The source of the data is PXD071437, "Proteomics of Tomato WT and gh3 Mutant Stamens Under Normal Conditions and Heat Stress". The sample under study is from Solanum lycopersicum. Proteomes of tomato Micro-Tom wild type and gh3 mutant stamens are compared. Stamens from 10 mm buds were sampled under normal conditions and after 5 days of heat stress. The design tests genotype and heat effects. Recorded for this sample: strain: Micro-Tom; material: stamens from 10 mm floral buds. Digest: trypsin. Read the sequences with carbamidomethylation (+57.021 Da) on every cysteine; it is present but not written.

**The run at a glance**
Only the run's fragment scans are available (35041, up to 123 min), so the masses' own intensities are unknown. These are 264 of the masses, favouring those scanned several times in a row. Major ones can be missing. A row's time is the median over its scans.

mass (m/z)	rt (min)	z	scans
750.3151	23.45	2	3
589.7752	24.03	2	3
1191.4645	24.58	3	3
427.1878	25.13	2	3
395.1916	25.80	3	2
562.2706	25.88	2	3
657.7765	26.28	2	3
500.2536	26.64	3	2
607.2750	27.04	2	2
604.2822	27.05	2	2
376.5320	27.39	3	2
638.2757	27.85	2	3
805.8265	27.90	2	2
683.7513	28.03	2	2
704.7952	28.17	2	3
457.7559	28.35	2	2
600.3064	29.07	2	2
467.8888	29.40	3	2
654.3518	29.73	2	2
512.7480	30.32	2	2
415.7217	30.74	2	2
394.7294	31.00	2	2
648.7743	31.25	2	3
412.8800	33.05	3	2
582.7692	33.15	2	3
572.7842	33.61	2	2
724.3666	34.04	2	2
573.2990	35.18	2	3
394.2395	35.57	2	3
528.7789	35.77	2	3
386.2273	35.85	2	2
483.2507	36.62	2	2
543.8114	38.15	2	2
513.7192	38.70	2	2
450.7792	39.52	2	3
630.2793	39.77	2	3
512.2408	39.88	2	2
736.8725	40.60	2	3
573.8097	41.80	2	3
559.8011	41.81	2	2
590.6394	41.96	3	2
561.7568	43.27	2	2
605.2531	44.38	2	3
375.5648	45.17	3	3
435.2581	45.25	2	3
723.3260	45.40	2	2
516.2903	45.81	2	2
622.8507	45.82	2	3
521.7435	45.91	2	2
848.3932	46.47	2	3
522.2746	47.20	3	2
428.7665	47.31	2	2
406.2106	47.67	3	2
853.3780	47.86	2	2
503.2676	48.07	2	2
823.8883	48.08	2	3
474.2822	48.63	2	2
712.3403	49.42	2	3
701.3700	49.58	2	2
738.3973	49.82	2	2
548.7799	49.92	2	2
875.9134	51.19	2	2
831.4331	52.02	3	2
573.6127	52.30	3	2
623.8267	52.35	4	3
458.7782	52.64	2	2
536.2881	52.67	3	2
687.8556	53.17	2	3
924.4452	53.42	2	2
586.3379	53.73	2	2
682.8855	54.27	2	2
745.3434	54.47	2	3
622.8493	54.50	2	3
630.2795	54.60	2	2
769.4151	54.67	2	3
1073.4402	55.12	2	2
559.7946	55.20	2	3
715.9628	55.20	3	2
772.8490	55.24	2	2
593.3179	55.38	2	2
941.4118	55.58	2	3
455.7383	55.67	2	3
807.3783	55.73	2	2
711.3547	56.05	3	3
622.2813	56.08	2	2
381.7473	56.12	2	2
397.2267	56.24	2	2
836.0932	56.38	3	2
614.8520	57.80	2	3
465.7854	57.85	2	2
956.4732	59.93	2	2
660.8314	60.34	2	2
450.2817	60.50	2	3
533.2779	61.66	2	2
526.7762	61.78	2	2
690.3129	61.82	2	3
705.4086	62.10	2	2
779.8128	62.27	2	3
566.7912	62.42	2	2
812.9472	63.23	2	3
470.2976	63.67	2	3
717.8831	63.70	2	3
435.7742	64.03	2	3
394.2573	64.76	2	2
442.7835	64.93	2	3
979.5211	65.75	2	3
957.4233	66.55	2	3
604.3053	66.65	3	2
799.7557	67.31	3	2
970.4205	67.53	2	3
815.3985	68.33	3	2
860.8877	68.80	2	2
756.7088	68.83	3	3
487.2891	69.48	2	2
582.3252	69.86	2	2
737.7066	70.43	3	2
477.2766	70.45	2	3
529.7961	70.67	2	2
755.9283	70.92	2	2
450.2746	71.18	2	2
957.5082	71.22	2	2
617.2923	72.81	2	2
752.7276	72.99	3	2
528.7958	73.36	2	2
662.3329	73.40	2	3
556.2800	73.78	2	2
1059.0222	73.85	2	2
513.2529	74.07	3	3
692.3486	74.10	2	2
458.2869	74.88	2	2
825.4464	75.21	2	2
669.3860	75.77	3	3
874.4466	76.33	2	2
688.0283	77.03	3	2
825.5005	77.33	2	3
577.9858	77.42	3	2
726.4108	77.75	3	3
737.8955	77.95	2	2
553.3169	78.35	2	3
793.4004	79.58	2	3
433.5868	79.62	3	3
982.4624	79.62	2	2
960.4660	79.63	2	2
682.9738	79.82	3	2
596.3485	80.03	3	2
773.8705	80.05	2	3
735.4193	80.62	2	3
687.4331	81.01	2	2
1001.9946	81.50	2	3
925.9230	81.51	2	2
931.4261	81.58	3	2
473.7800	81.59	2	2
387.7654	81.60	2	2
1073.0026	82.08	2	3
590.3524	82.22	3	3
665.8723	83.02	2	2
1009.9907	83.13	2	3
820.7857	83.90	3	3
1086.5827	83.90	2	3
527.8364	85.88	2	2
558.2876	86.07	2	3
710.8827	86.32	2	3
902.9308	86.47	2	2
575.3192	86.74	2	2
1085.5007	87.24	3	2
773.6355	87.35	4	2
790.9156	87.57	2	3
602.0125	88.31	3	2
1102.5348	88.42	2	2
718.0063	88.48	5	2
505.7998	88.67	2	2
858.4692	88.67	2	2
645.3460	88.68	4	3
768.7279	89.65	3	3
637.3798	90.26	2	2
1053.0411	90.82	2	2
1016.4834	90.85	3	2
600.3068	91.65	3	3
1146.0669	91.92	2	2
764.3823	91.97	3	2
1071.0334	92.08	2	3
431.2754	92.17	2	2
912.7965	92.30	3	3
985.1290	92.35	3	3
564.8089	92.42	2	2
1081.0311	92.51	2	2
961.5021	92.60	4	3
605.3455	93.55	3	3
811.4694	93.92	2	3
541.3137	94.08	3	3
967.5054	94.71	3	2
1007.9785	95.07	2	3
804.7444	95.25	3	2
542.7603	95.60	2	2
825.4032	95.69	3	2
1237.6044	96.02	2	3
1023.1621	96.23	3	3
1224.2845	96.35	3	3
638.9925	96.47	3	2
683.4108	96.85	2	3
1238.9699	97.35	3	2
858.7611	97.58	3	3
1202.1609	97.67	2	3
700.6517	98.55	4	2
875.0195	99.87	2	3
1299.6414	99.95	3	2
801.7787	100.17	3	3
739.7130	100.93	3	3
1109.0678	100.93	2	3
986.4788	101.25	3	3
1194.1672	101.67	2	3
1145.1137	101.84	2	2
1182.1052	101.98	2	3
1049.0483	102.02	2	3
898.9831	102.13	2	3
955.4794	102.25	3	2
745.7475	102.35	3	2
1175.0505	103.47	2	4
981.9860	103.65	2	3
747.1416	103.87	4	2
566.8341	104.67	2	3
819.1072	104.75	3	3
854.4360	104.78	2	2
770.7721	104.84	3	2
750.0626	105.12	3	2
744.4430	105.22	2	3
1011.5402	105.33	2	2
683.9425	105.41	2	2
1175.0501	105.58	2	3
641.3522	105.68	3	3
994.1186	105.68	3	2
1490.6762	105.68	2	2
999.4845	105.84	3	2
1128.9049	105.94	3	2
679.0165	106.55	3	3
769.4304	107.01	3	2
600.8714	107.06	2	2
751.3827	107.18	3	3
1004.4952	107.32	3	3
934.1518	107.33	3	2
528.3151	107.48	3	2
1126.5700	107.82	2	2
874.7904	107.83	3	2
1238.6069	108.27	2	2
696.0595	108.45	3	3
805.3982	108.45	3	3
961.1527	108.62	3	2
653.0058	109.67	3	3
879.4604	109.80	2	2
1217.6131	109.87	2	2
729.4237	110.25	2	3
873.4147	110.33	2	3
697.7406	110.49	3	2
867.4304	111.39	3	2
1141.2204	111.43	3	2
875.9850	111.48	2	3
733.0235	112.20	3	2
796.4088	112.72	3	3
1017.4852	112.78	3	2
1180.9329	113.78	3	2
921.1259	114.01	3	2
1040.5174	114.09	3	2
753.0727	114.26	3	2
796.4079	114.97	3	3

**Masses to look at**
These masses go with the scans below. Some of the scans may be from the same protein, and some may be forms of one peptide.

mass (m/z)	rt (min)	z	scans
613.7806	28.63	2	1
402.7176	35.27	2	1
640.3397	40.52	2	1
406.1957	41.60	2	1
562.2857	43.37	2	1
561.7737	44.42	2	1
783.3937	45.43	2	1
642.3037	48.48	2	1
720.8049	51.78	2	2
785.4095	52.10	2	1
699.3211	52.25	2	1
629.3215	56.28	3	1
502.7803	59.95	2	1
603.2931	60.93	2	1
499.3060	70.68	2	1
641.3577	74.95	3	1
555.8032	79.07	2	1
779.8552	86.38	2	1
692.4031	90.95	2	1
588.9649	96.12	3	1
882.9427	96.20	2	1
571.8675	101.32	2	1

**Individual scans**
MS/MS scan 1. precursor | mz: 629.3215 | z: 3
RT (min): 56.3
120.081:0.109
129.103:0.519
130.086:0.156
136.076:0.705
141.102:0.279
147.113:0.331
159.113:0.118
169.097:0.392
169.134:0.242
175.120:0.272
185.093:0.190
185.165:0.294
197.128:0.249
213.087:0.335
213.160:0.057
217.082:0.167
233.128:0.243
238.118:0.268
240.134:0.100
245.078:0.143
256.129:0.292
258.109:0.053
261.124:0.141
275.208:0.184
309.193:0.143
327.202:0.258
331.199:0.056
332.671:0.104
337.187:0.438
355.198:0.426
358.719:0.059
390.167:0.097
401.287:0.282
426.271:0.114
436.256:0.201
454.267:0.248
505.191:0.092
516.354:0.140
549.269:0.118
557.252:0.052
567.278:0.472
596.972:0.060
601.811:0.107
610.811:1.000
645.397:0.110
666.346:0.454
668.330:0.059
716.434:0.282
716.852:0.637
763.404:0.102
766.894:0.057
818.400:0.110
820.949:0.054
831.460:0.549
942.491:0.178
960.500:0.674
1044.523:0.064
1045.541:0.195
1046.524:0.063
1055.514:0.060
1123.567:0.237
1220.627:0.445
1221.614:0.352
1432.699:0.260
Annotated peaks: 610.811: y(10)++ | 136.076: imm. Y | 960.500: y(8) | 716.852: y(12)++ | 831.460: y(7) | 129.103: y(1)-H2O | 567.278: int(PASVPD) | 666.346: b(7) | 1220.627: y(10) | 337.187: b(4)-H2O | 355.198: b(4) | 169.097: int(PA) | 213.087: int(PD) | 147.113: y(1) | 256.129: int(PAS) | 716.434: y(6) | 141.102: int(PA-CO) | 238.118: int(PAS-H2O) | 1432.699: y(12) | 327.202: a(4) | 197.128: b(2) | 454.267: b(5) | 233.128: int(PY-CO) | 169.134: a(2) | 1123.567: y(9) | 436.256: b(5)-H2O | 185.093: int(PD-CO) | 275.208: y(2) | 942.491: y(8)-H2O | 217.082: int(ED-CO) | 130.086: y(1)-NH3 | 245.078: int(ED) | 261.124: int(PY) | 516.354: y(4) | 426.271: a(5) | 645.397: y(5) | 601.811: y(10)-H2O++ | 763.404: b(8) | 390.167: int(PYE) | 505.191: int(DPYE) | 1055.514: b(10) | 358.719: y(6)++ | 668.330: y(11)++ | 258.109: int(EQ)
Match: VPASVPDPYEDAEQLKK (prob. 0.98)
From: Annexin (AN35, A0A3Q7G528)

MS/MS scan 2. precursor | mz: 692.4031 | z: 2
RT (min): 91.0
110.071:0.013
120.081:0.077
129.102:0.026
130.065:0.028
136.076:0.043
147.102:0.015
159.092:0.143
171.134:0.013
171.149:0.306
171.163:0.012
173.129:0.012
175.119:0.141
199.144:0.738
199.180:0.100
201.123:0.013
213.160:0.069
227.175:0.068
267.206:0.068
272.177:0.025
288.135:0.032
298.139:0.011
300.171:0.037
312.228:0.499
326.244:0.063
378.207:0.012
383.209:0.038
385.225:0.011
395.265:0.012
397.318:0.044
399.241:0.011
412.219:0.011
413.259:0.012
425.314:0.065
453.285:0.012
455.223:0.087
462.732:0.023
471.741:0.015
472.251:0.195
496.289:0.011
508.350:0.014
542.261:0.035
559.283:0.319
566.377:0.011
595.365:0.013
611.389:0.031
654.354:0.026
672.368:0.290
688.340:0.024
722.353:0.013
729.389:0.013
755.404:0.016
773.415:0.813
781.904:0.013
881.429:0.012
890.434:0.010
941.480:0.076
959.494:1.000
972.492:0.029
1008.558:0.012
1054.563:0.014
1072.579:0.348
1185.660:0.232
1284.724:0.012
Annotated peaks: 959.494: y(8) | 773.415: y(7) | 199.144: b(2) | 312.228: b(3) | 1072.579: y(9) | 559.283: y(5) | 171.149: a(2) | 672.368: y(6) | 1185.660: y(10) | 472.251: y(4) | 159.092: imm. W | 175.119: y(1) | 199.180: int(LL-CO) | 455.223: y(4)-NH3 | 941.480: y(8)-H2O | 213.160: int(VL) | 227.175: int(LL) | 425.314: b(4) | 326.244: int(VLL) | 397.318: a(4) | 300.171: int(LW) | 542.261: y(5)-NH3 | 288.135: int(WT) | 611.389: b(5) | 654.354: y(6)-H2O | 272.177: int(LW-CO) | 755.404: y(7)-H2O | 471.741: y(8)-NH3++ | 1054.563: y(9)-H2O | 201.123: int(LS) | 378.207: y(7)-H2O++ | 1284.724: y(11) | 173.129: int(LS-CO) | 298.139: int(PAE)
Match: VVLLWTLSPAER (prob. 0.99)
From: Annexin (AN35, A0A3Q7G528)

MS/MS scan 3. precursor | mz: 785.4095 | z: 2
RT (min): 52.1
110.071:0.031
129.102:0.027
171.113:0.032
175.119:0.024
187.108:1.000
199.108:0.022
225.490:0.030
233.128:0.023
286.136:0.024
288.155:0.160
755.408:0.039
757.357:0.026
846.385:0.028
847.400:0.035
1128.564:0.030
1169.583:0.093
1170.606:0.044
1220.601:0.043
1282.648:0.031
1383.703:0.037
Annotated peaks: no assignments
Match: none found

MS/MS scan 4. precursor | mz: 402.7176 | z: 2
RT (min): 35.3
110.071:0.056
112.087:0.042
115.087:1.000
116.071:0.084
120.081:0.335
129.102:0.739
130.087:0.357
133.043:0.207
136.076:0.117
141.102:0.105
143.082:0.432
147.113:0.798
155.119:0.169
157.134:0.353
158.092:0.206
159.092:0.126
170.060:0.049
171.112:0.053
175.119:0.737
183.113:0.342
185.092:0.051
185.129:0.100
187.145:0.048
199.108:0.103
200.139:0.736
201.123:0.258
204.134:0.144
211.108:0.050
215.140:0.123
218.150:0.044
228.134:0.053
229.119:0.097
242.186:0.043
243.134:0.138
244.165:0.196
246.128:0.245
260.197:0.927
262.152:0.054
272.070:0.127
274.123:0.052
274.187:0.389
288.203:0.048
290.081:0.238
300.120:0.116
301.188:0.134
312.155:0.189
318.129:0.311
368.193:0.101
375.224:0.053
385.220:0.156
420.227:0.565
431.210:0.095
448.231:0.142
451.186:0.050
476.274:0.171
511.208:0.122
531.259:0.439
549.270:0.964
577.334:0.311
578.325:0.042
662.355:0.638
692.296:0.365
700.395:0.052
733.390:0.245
Annotated peaks: 115.087: a(2) | 549.270: y(4) | 260.197: y(2) | 147.113: y(1) | 129.102: y(1)-H2O | 662.355: y(5) | 420.227: y(3) | 531.259: y(4)-H2O | 143.082: b(2) | 130.087: y(1)-NH3 | 157.134: int(AI-CO) | 246.128: int(CL-CO) | 733.390: y(6) | 290.081: int(EC) | 133.043: imm. C(cam) | 243.134: int(IE) | 272.070: int(EC-H2O) | 215.140: int(IE-CO) | 185.129: int(AI) | 274.123: int(CL) | 242.186: y(2)-H2O
Match: AAIECLK (prob. 0.99)
From: Annexin (AN35, A0A3Q7G528)

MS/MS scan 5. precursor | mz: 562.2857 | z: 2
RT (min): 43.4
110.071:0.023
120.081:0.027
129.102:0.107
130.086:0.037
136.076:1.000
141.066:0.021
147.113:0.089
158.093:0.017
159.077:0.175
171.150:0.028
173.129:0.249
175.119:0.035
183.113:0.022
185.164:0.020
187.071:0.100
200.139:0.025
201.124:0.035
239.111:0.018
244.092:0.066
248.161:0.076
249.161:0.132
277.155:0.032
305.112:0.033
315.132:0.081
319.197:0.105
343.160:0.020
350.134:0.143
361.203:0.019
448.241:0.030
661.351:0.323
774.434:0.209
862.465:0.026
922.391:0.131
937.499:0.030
Annotated peaks: 136.076: imm. Y | 661.351: y(6) | 774.434: y(7) | 159.077: a(2) | 350.134: b(3) | 249.161: int(YL-CO) | 129.102: y(1)-H2O | 319.197: y(3) | 187.071: b(2) | 147.113: y(1) | 315.132: int(NEA) | 248.161: y(2) | 244.092: int(NE) | 130.086: y(1)-NH3 | 277.155: int(YL) | 448.241: y(4) | 937.499: y(8) | 343.160: int(VNE)
Match: DAYLVNEATK (prob. 0.99)
From: Annexin (AN35, A0A3Q7G528)

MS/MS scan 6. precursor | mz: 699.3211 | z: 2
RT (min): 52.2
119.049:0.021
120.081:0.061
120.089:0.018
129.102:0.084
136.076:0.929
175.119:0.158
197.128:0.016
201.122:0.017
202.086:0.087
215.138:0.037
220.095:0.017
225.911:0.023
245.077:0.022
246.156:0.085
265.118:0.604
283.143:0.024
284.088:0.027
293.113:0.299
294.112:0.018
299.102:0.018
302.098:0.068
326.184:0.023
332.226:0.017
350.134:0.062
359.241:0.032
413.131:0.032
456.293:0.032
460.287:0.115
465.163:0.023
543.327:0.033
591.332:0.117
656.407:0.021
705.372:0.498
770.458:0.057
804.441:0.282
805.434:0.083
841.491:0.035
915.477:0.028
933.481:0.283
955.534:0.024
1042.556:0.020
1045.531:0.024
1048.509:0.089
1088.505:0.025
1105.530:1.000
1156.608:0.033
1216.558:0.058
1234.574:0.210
Annotated peaks: 1105.530: y(10) | 136.076: imm. Y | 265.118: a(2) | 705.372: y(6) | 293.113: b(2) | 933.481: y(8) | 804.441: y(7) | 1234.574: y(11) | 175.119: y(1) | 591.332: y(5) | 460.287: y(4) | 1048.509: y(9) | 246.156: y(2) | 302.098: int(EGD) | 350.134: b(3) | 1216.558: y(11)-H2O | 215.138: int(TL) | 359.241: y(3) | 915.477: y(8)-H2O | 284.088: int(EGD-H2O) | 1088.505: y(10)-NH3 | 465.163: b(4) | 245.077: int(DE) | 197.128: int(TL-H2O)
Match: YEGDEVNMTLAR (prob. 0.99)
From: Annexin (AN35, A0A3Q7G528)

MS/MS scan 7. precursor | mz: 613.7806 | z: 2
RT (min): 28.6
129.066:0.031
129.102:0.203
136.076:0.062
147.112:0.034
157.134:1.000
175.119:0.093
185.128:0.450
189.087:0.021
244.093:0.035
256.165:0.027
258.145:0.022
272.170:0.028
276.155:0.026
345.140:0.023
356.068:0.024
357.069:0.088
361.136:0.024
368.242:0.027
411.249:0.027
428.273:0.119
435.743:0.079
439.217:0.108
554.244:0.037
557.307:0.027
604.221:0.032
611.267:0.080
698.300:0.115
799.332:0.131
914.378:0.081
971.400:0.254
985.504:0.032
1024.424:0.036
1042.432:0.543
Annotated peaks: 157.134: a(2) | 1042.432: y(10) | 185.128: b(2) | 971.400: y(9) | 129.102: y(1)-H2O | 698.300: y(6) | 439.217: y(3) | 914.378: y(8) | 611.267: y(5) | 136.076: imm. Y | 554.244: y(4) | 1024.424: y(10)-H2O | 244.093: int(AGD) | 147.112: y(1) | 129.066: int(AG) | 256.165: b(3) | 276.155: y(2) | 361.136: int(GDTS) | 345.140: int(AGDT) | 258.145: y(2)-H2O | 189.087: int(TS)
Match: AIAGDTSGDYEK (prob. 0.99)
From: Annexin (AN35, A0A3Q7G528)

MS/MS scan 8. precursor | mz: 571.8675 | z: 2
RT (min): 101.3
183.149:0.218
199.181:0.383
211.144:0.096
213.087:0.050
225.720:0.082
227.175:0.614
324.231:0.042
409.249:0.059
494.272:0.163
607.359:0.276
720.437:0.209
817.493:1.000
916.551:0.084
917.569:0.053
Annotated peaks: 817.493: y(7) | 227.175: b(2) | 199.181: a(2) | 607.359: y(5) | 183.149: int(PL-CO) | 720.437: y(6) | 494.272: y(4) | 211.144: int(PL) | 916.551: y(8) | 409.249: y(7)++ | 324.231: int(PLI)
Match: LLVPLITAFR (prob. 0.99)
From: Annexin (AN35, A0A3Q7G528)

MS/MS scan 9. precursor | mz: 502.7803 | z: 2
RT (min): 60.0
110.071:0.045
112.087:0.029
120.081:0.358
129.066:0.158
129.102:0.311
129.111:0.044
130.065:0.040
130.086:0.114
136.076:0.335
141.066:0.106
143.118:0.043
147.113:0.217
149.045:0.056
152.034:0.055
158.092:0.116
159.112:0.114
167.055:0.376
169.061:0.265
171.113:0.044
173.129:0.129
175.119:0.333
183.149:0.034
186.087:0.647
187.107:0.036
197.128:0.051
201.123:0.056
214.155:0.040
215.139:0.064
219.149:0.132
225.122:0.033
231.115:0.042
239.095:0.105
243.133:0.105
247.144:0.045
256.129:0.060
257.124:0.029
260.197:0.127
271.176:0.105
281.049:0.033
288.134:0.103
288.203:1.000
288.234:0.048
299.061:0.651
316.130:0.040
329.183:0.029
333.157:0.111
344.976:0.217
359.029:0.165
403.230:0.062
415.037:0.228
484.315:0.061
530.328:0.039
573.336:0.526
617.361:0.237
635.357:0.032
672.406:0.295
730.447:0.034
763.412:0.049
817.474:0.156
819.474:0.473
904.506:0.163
Annotated peaks: 288.203: y(2) | 186.087: b(2) | 573.336: y(5) | 819.474: y(7) | 120.081: imm. F | 175.119: y(1) | 672.406: y(6) | 169.061: b(2)-NH3 | 219.149: int(FV-CO) | 158.092: a(2) | 333.157: b(3) | 271.176: y(2)-NH3 | 403.230: y(3) | 247.144: int(FV) | 171.113: int(VA) | 143.118: int(VA-CO) | 316.130: b(3)-NH3 | 112.087: imm. R-NH3
Match: GQFVAVDLR (prob. 0.99)
From: O-fucosyltransferase family protein (LOC101263823, A0A3Q7GYA8)

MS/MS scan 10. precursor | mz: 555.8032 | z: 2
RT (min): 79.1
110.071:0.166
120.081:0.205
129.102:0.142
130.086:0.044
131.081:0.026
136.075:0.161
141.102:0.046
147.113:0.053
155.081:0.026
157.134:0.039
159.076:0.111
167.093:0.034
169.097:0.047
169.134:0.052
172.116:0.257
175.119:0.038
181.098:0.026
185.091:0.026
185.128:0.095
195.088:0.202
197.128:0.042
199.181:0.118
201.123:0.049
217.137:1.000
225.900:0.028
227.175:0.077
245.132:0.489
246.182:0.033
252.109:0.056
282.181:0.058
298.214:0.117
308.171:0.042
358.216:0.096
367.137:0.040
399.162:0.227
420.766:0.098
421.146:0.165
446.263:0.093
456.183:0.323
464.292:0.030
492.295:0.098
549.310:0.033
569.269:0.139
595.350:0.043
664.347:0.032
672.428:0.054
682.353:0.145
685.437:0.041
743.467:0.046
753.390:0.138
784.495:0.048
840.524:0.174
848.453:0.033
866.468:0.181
Annotated peaks: 217.137: a(2) | 245.132: b(2) | 456.183: y(5) | 399.162: y(4) | 195.088: int(GH) | 866.468: y(9) | 110.071: imm. H | 682.353: y(7) | 569.269: y(6) | 753.390: y(8) | 199.181: int(LL-CO) | 298.214: int(LLA) | 358.216: b(3) | 185.128: int(LA) | 227.175: int(LL) | 252.109: int(GHG) | 308.171: int(IGH) | 367.137: int(GHGD) | 157.134: int(LA-CO) | 167.093: int(GH-CO) | 664.347: y(7)-H2O
Match: MLLALIGHGDA (prob. 0.99)
From: Annexin (AN35, A0A3Q7G528)
Probable co-eluting peptide: TGLPALIAEVK, 2+, precursor 556.34. Ions: 147.113: y(1) | 159.076: b(2) | 246.182: y(2) | 446.263: y(4) | 672.428: y(6) | 743.467: y(7) | 840.524: y(8)

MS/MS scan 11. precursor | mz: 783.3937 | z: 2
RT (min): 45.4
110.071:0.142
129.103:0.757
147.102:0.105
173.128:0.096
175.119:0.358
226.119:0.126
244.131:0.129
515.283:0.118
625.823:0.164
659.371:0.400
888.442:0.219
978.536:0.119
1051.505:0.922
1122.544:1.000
Annotated peaks: 1122.544: y(9) | 1051.505: y(8) | 659.371: y(5) | 175.119: y(1) | 888.442: y(7) | 625.823: y(10)++ | 244.131: int(DK) | 515.283: b(5) | 173.128: a(2)
Match: ISDKAYNDEEIIR (prob. 0.99)
From: Annexin (AN35, A0A3Q7G528)

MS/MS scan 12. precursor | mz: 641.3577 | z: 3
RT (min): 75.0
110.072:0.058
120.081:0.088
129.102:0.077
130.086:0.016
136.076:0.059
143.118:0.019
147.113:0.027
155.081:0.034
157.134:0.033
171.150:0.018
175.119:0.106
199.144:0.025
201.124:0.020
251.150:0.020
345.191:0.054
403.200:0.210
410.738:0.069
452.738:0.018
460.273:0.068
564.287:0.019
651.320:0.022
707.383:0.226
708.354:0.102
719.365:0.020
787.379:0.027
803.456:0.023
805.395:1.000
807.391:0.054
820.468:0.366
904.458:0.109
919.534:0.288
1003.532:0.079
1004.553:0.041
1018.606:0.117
Annotated peaks: 805.395: y(8) | 820.468: b(8) | 919.534: b(9) | 707.383: b(7) | 403.200: y(8)++ | 1018.606: b(10) | 904.458: y(9) | 175.119: y(1) | 120.081: imm. F | 1003.532: y(10) | 410.738: b(8)++ | 460.273: b(9)++ | 110.072: imm. H | 345.191: b(7)-H2O++ | 155.081: int(PG) | 787.379: y(8)-H2O | 199.144: int(VV) | 651.320: y(6) | 251.150: b(2) | 564.287: y(5) | 452.738: y(9)++ | 171.150: int(VV-CO)
Match: HLLNATGIVVVPGSGFGQR (prob. 0.90)

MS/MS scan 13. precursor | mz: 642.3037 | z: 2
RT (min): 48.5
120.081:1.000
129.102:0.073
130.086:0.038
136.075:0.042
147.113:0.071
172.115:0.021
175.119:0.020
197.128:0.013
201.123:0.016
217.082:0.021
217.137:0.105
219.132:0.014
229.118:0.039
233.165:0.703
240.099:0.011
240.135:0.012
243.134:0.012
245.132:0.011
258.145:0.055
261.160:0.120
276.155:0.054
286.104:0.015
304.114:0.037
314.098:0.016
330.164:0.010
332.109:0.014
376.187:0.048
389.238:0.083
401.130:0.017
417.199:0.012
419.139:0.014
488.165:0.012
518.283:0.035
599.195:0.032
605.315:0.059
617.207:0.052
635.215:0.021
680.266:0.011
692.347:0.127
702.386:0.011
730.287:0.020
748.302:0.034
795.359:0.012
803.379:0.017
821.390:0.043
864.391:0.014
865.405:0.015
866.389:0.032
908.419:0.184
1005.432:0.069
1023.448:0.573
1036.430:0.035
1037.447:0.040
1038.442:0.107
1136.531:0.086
Annotated peaks: 120.081: imm. F | 233.165: a(2) | 1023.448: y(9) | 908.419: y(8) | 692.347: y(6) | 261.160: b(2) | 1136.531: y(10) | 389.238: y(3) | 129.102: y(1)-H2O | 147.113: y(1) | 1005.432: y(9)-H2O | 605.315: y(5) | 258.145: y(2)-H2O | 276.155: y(2) | 376.187: b(3) | 821.390: y(7) | 229.118: int(LD) | 130.086: y(1)-NH3 | 304.114: int(SES) | 518.283: y(4) | 217.082: int(SE) | 803.379: y(7)-H2O | 201.123: int(LD-CO) | 314.098: int(DSE-H2O) | 286.104: int(SES-H2O) | 332.109: int(DSE) | 419.139: int(DSES) | 243.134: int(EL) | 417.199: int(SSEL) | 330.164: int(SEL)
Match: FLDSESSELEK (prob. 0.99)
From: O-fucosyltransferase family protein (LOC101263823, A0A3Q7GYA8)

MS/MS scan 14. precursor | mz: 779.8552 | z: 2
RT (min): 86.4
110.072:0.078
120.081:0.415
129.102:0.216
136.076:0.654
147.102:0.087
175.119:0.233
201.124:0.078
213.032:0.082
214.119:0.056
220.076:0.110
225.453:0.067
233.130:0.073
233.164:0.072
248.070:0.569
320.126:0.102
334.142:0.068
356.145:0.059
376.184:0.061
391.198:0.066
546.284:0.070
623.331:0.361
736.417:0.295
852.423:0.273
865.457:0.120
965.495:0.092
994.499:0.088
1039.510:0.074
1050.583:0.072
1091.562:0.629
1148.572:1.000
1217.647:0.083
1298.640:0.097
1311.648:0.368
Annotated peaks: 1148.572: y(10) | 136.076: imm. Y | 1091.562: y(9) | 248.070: b(2) | 120.081: imm. F | 1311.648: y(11) | 623.331: y(5) | 736.417: y(6) | 175.119: y(1) | 865.457: y(7) | 220.076: a(2) | 994.499: y(8) | 546.284: y(9)++ | 356.145: int(PEE)
Match: SCYGPEEIGMFLR (prob. 0.99)
From: O-fucosyltransferase family protein (LOC101263823, A0A3Q7GYA8)

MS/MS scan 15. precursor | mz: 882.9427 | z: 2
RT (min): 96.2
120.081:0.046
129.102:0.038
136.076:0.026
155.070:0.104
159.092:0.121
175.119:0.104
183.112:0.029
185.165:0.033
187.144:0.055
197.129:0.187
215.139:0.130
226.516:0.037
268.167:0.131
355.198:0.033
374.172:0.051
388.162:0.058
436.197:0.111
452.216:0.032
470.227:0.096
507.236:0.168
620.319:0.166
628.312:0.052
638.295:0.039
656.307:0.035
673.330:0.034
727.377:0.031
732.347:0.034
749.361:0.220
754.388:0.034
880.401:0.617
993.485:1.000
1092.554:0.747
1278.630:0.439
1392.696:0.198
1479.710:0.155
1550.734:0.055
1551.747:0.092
Annotated peaks: 993.485: y(8) | 1092.554: y(9) | 880.401: y(7) | 1278.630: y(10) | 749.361: y(6) | 197.129: b(2)-H2O | 507.236: y(4) | 620.319: y(5) | 1479.710: y(12) | 268.167: b(3)-H2O | 215.139: b(2) | 159.092: imm. W | 436.197: y(3) | 175.119: y(1) | 470.227: b(5)-NH3 | 1551.747: y(13) iso1 | 388.162: int(SNW) | 1550.734: y(13) | 187.144: a(2) | 374.172: int(IME) | 656.307: b(6)-NH3 | 673.330: b(6) | 754.388: b(7)-H2O | 355.198: b(4)-H2O
Match: LTASNWVIMEIACTR (prob. 0.99)
From: Annexin (AN35, A0A3Q7G528)

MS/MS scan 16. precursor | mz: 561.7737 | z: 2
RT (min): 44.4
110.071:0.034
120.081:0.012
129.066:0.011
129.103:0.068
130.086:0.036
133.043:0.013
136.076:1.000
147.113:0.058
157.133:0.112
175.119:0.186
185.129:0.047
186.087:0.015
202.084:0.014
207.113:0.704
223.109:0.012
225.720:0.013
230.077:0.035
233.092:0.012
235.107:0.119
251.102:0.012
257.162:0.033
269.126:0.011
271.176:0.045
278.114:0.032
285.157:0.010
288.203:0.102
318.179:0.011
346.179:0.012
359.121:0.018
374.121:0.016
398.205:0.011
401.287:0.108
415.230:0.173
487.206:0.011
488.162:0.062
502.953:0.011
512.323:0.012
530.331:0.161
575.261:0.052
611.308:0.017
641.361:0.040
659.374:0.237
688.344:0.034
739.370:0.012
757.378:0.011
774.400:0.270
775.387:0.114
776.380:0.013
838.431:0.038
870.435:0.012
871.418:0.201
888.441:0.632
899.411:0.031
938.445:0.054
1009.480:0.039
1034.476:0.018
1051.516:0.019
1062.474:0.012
Against scan 11, this peptide measures about 443.24 Da lighter. Recurring here: scan 11's y(1), y(5), y(7) and y(8).
Annotated peaks: 136.076: imm. Y | 207.113: a(2) | 888.441: y(7) | 774.400: y(6) | 659.374: y(5) | 871.418: y(7)-NH3 | 175.119: y(1) | 530.331: y(4) | 235.107: b(2) | 401.287: y(3) | 288.203: y(2) | 488.162: int(NDEE) | 271.176: y(2)-NH3 | 641.361: y(5)-H2O | 230.077: int(ND) | 278.114: int(YN) | 1051.516: y(8) | 359.121: int(NDE) | 1034.476: y(8)-NH3 | 374.121: int(DEE) | 202.084: int(ND-CO) | 870.435: y(7)-H2O | 512.323: y(4)-H2O | 757.378: y(6)-NH3 | 487.206: int(DEEI)
Match: AYNDEEIIR (prob. 0.99)
From: Annexin (AN35, A0A3Q7G528)

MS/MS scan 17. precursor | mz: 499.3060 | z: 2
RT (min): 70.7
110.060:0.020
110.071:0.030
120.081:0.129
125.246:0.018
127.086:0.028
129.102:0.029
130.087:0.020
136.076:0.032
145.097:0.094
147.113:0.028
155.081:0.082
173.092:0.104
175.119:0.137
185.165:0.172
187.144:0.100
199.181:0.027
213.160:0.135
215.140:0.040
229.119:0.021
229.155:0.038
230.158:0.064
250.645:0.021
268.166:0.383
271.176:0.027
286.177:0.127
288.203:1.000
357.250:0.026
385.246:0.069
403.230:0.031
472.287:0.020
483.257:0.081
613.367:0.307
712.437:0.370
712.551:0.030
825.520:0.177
Annotated peaks: 288.203: y(2) | 268.166: b(3)-H2O | 712.437: y(6) | 613.367: y(5) | 825.520: y(7) | 185.165: int(LV-CO) | 175.119: y(1) | 213.160: int(LV) | 286.177: b(3) | 173.092: b(2) | 187.144: int(TL-CO) | 145.097: a(2) | 155.081: b(2)-H2O | 483.257: y(4)-NH3 | 385.246: b(4) | 215.140: int(TL) | 403.230: y(3) | 271.176: y(2)-NH3 | 357.250: a(4) | 229.119: int(DI) | 250.645: y(4)++
Match: ATLVIPDIR (prob. 0.99)
From: O-fucosyltransferase family protein (LOC101263823, A0A3Q7GYA8)

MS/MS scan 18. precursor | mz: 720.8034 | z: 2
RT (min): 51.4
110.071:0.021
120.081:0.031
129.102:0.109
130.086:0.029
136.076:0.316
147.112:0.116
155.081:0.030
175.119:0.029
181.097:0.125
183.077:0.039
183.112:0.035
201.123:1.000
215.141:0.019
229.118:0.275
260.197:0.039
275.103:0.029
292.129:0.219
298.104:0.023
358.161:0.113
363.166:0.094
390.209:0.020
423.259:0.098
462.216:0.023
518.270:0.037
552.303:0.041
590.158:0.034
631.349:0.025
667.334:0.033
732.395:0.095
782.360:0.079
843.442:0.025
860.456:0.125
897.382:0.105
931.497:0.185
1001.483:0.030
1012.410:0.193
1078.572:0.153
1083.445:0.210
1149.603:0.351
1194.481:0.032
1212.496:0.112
Annotated peaks: 201.123: a(2) | 136.076: imm. Y | 229.118: b(2) | 1083.445: y(9) | 1012.410: y(8) | 147.112: y(1) | 358.161: b(3) | 1212.496: y(10) | 129.102: y(1)-H2O | 897.382: y(7) | 423.259: y(3) | 782.360: y(6) | 552.303: y(4) | 260.197: y(2) | 667.334: y(5) | 1194.481: y(10)-H2O | 130.086: y(1)-NH3
Match: DLEADDDDEYLK (prob. 0.99)
From: Annexin (AN35, A0A3Q7G528)
Probable co-eluting peptide: YQAFAQTLQQSR, 2+, precursor 720.87. Ions: 175.119: y(1) | 292.129: b(2) | 363.166: b(3) | 390.209: y(3) | 518.270: y(4) | 631.349: y(5) | 732.395: y(6) | 860.456: y(7) | 931.497: y(8) | 1149.603: y(10)

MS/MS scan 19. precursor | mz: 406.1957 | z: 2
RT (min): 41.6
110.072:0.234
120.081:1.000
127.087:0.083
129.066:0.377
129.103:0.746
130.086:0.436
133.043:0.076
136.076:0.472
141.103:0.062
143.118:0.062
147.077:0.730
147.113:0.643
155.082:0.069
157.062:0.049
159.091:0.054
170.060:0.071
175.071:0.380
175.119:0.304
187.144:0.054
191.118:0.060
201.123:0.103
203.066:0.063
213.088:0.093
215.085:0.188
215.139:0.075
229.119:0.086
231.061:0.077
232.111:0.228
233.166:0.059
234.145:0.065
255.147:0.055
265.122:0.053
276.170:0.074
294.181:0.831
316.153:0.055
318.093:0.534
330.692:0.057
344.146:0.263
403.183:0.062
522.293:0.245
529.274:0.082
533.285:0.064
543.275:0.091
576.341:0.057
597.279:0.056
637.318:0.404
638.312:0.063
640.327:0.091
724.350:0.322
Annotated peaks: 120.081: imm. F | 294.181: y(2) | 129.103: y(1)-H2O | 147.077: a(2) | 147.113: y(1) | 318.093: int(SDD) | 130.086: y(1)-NH3 | 637.318: y(5) | 175.071: b(2) | 724.350: y(6) | 344.146: int(DDL) | 522.293: y(4) | 201.123: int(DL-CO) | 229.119: int(DL) | 231.061: int(DD) | 276.170: y(2)-H2O | 203.066: int(SD) | 157.062: b(2)-H2O
Match: SSDDLFK (prob. 0.99)
From: Annexin (AN35, A0A3Q7G528)

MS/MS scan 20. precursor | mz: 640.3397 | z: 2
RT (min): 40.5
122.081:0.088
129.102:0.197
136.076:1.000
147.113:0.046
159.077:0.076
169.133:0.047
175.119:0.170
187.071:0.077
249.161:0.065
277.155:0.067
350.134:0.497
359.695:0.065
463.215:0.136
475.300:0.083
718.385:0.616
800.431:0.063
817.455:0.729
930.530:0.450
Against scan 5, this peptide measures about 156.11 Da heavier. The peaks in common include that scan's b(2) and b(3). Shifted by that mass: that scan's y(3) to 475.300 (y(4) here), y(6) to 817.455 (y(7) here), y(7) to 930.530 (y(8) here).
Annotated peaks: 136.076: imm. Y | 817.455: y(7) | 718.385: y(6) | 350.134: b(3) | 930.530: y(8) | 175.119: y(1) | 463.215: b(4) | 475.300: y(4) | 187.071: b(2) | 159.077: a(2) | 277.155: int(YL) | 359.695: y(6)++ | 249.161: int(YL-CO) | 800.431: y(7)-NH3
Match: DAYLVNEATKR (prob. 0.90)
From: Annexin (AN35, A0A3Q7G528)

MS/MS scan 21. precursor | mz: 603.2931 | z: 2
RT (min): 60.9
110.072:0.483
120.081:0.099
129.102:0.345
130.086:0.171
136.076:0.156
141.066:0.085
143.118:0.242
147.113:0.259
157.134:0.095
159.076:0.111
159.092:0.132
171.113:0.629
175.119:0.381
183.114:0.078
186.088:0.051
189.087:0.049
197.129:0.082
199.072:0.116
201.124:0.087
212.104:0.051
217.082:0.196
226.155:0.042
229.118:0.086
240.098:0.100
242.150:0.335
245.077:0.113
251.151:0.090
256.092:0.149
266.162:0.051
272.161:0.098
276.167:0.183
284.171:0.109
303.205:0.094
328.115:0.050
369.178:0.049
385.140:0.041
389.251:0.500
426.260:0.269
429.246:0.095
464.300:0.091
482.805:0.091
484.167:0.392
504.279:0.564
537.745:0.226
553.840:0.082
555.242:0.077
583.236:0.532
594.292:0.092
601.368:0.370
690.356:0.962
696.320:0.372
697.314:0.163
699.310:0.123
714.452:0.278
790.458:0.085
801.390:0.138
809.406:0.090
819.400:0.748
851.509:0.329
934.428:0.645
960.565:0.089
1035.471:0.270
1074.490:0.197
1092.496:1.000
Annotated peaks: 1092.496: y(9) | 690.356: y(5) | 819.400: y(6) | 934.428: y(7) | 171.113: b(2) | 504.279: y(4) | 389.251: y(3) | 175.119: y(1) | 1035.471: y(8) | 143.118: a(2) | 537.745: y(9)-H2O++ | 1074.490: y(9)-H2O | 217.082: int(TD) | 276.167: y(2) | 801.390: y(6)-H2O | 159.092: imm. W | 199.072: int(TD-H2O) | 245.077: int(DE) | 159.076: int(GT) | 272.161: b(3) | 594.292: parent-H2O++ | 201.124: int(DL-CO) | 229.118: int(DL) | 141.066: int(GT-H2O) | 189.087: int(TD-CO) | 369.178: b(4)-H2O
Match: LGTDEWDLTR (prob. 0.99)
From: Annexin (AN35, A0A3Q7G528)
Probable co-eluting peptide: VAALHLGQLGVK, 2+, precursor 603.37. Ions: 147.113: y(1) | 242.150: b(3) | 303.205: y(3) | 601.368: y(6) | 714.452: y(7) | 790.458: b(8) | 851.509: y(8) | 960.565: b(10)

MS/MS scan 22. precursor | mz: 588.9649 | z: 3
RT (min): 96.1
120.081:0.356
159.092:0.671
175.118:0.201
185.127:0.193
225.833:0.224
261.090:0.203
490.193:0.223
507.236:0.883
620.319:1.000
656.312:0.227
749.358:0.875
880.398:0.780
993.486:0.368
Same neutral mass as scan 15, in a different charge state and at about the same time. The peaks in common include scan 15's y(1), y(4), y(5), y(6), y(7) and y(8).
Annotated peaks: 620.319: y(5) | 507.236: y(4) | 749.358: y(6) | 880.398: y(7) | 159.092: imm. W | 993.486: y(8) | 656.312: b(6)-NH3 | 261.090: int(ME) | 175.118: y(1) | 185.127: int(IA)
Match: LTASNWVIMEIACTR (prob. 0.90)
From: Annexin (AN35, A0A3Q7G528)

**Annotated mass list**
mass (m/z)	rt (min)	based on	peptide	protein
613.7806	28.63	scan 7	AIAGDTSGDYEK	AN35
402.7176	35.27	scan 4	AAIECLK	AN35
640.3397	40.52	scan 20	DAYLVNEATKR	AN35
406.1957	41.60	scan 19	SSDDLFK	AN35
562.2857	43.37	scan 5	DAYLVNEATK	AN35
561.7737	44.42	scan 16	AYNDEEIIR	AN35
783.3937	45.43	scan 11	ISDKAYNDEEIIR	AN35
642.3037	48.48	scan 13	FLDSESSELEK	O-fucosyltransferase family protein (A0A3Q7GYA8)
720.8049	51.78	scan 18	DLEADDDDEYLK	AN35
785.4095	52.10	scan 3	no label	-
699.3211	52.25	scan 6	YEGDEVNMTLAR	AN35
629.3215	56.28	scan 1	VPASVPDPYEDAEQLKK	AN35
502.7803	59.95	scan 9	GQFVAVDLR	O-fucosyltransferase family protein (A0A3Q7GYA8)
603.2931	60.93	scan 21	LGTDEWDLTR	AN35
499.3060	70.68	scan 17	ATLVIPDIR	O-fucosyltransferase family protein (A0A3Q7GYA8)
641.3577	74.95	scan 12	HLLNATGIVVVPGSGFGQR	-
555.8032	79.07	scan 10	MLLALIGHGDA	AN35
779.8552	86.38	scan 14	SCYGPEEIGMFLR	O-fucosyltransferase family protein (A0A3Q7GYA8)
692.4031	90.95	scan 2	VVLLWTLSPAER	AN35
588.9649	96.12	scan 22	LTASNWVIMEIACTR	AN35
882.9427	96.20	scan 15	LTASNWVIMEIACTR	AN35
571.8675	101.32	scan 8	LLVPLITAFR	AN35

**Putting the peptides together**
- Scans 1, 2, 4, 5, 6, 7, 8, 10, 11, 15, 16, 18, 19, 20, 21 and 22: 15 peptides of Annexin (AN35, A0A3Q7G528). These scans cover residues 6-22, 76-120, 148-169, 179-191, 219-230, 234-240, 257-266 and 294-316 of its 316 residues.
- Scans 9, 13, 14 and 17: 4 peptides of O-fucosyltransferase family protein (LOC101263823, A0A3Q7GYA8). These scans cover residues 105-113, 241-249, 268-280 and 326-336 of its 406 residues.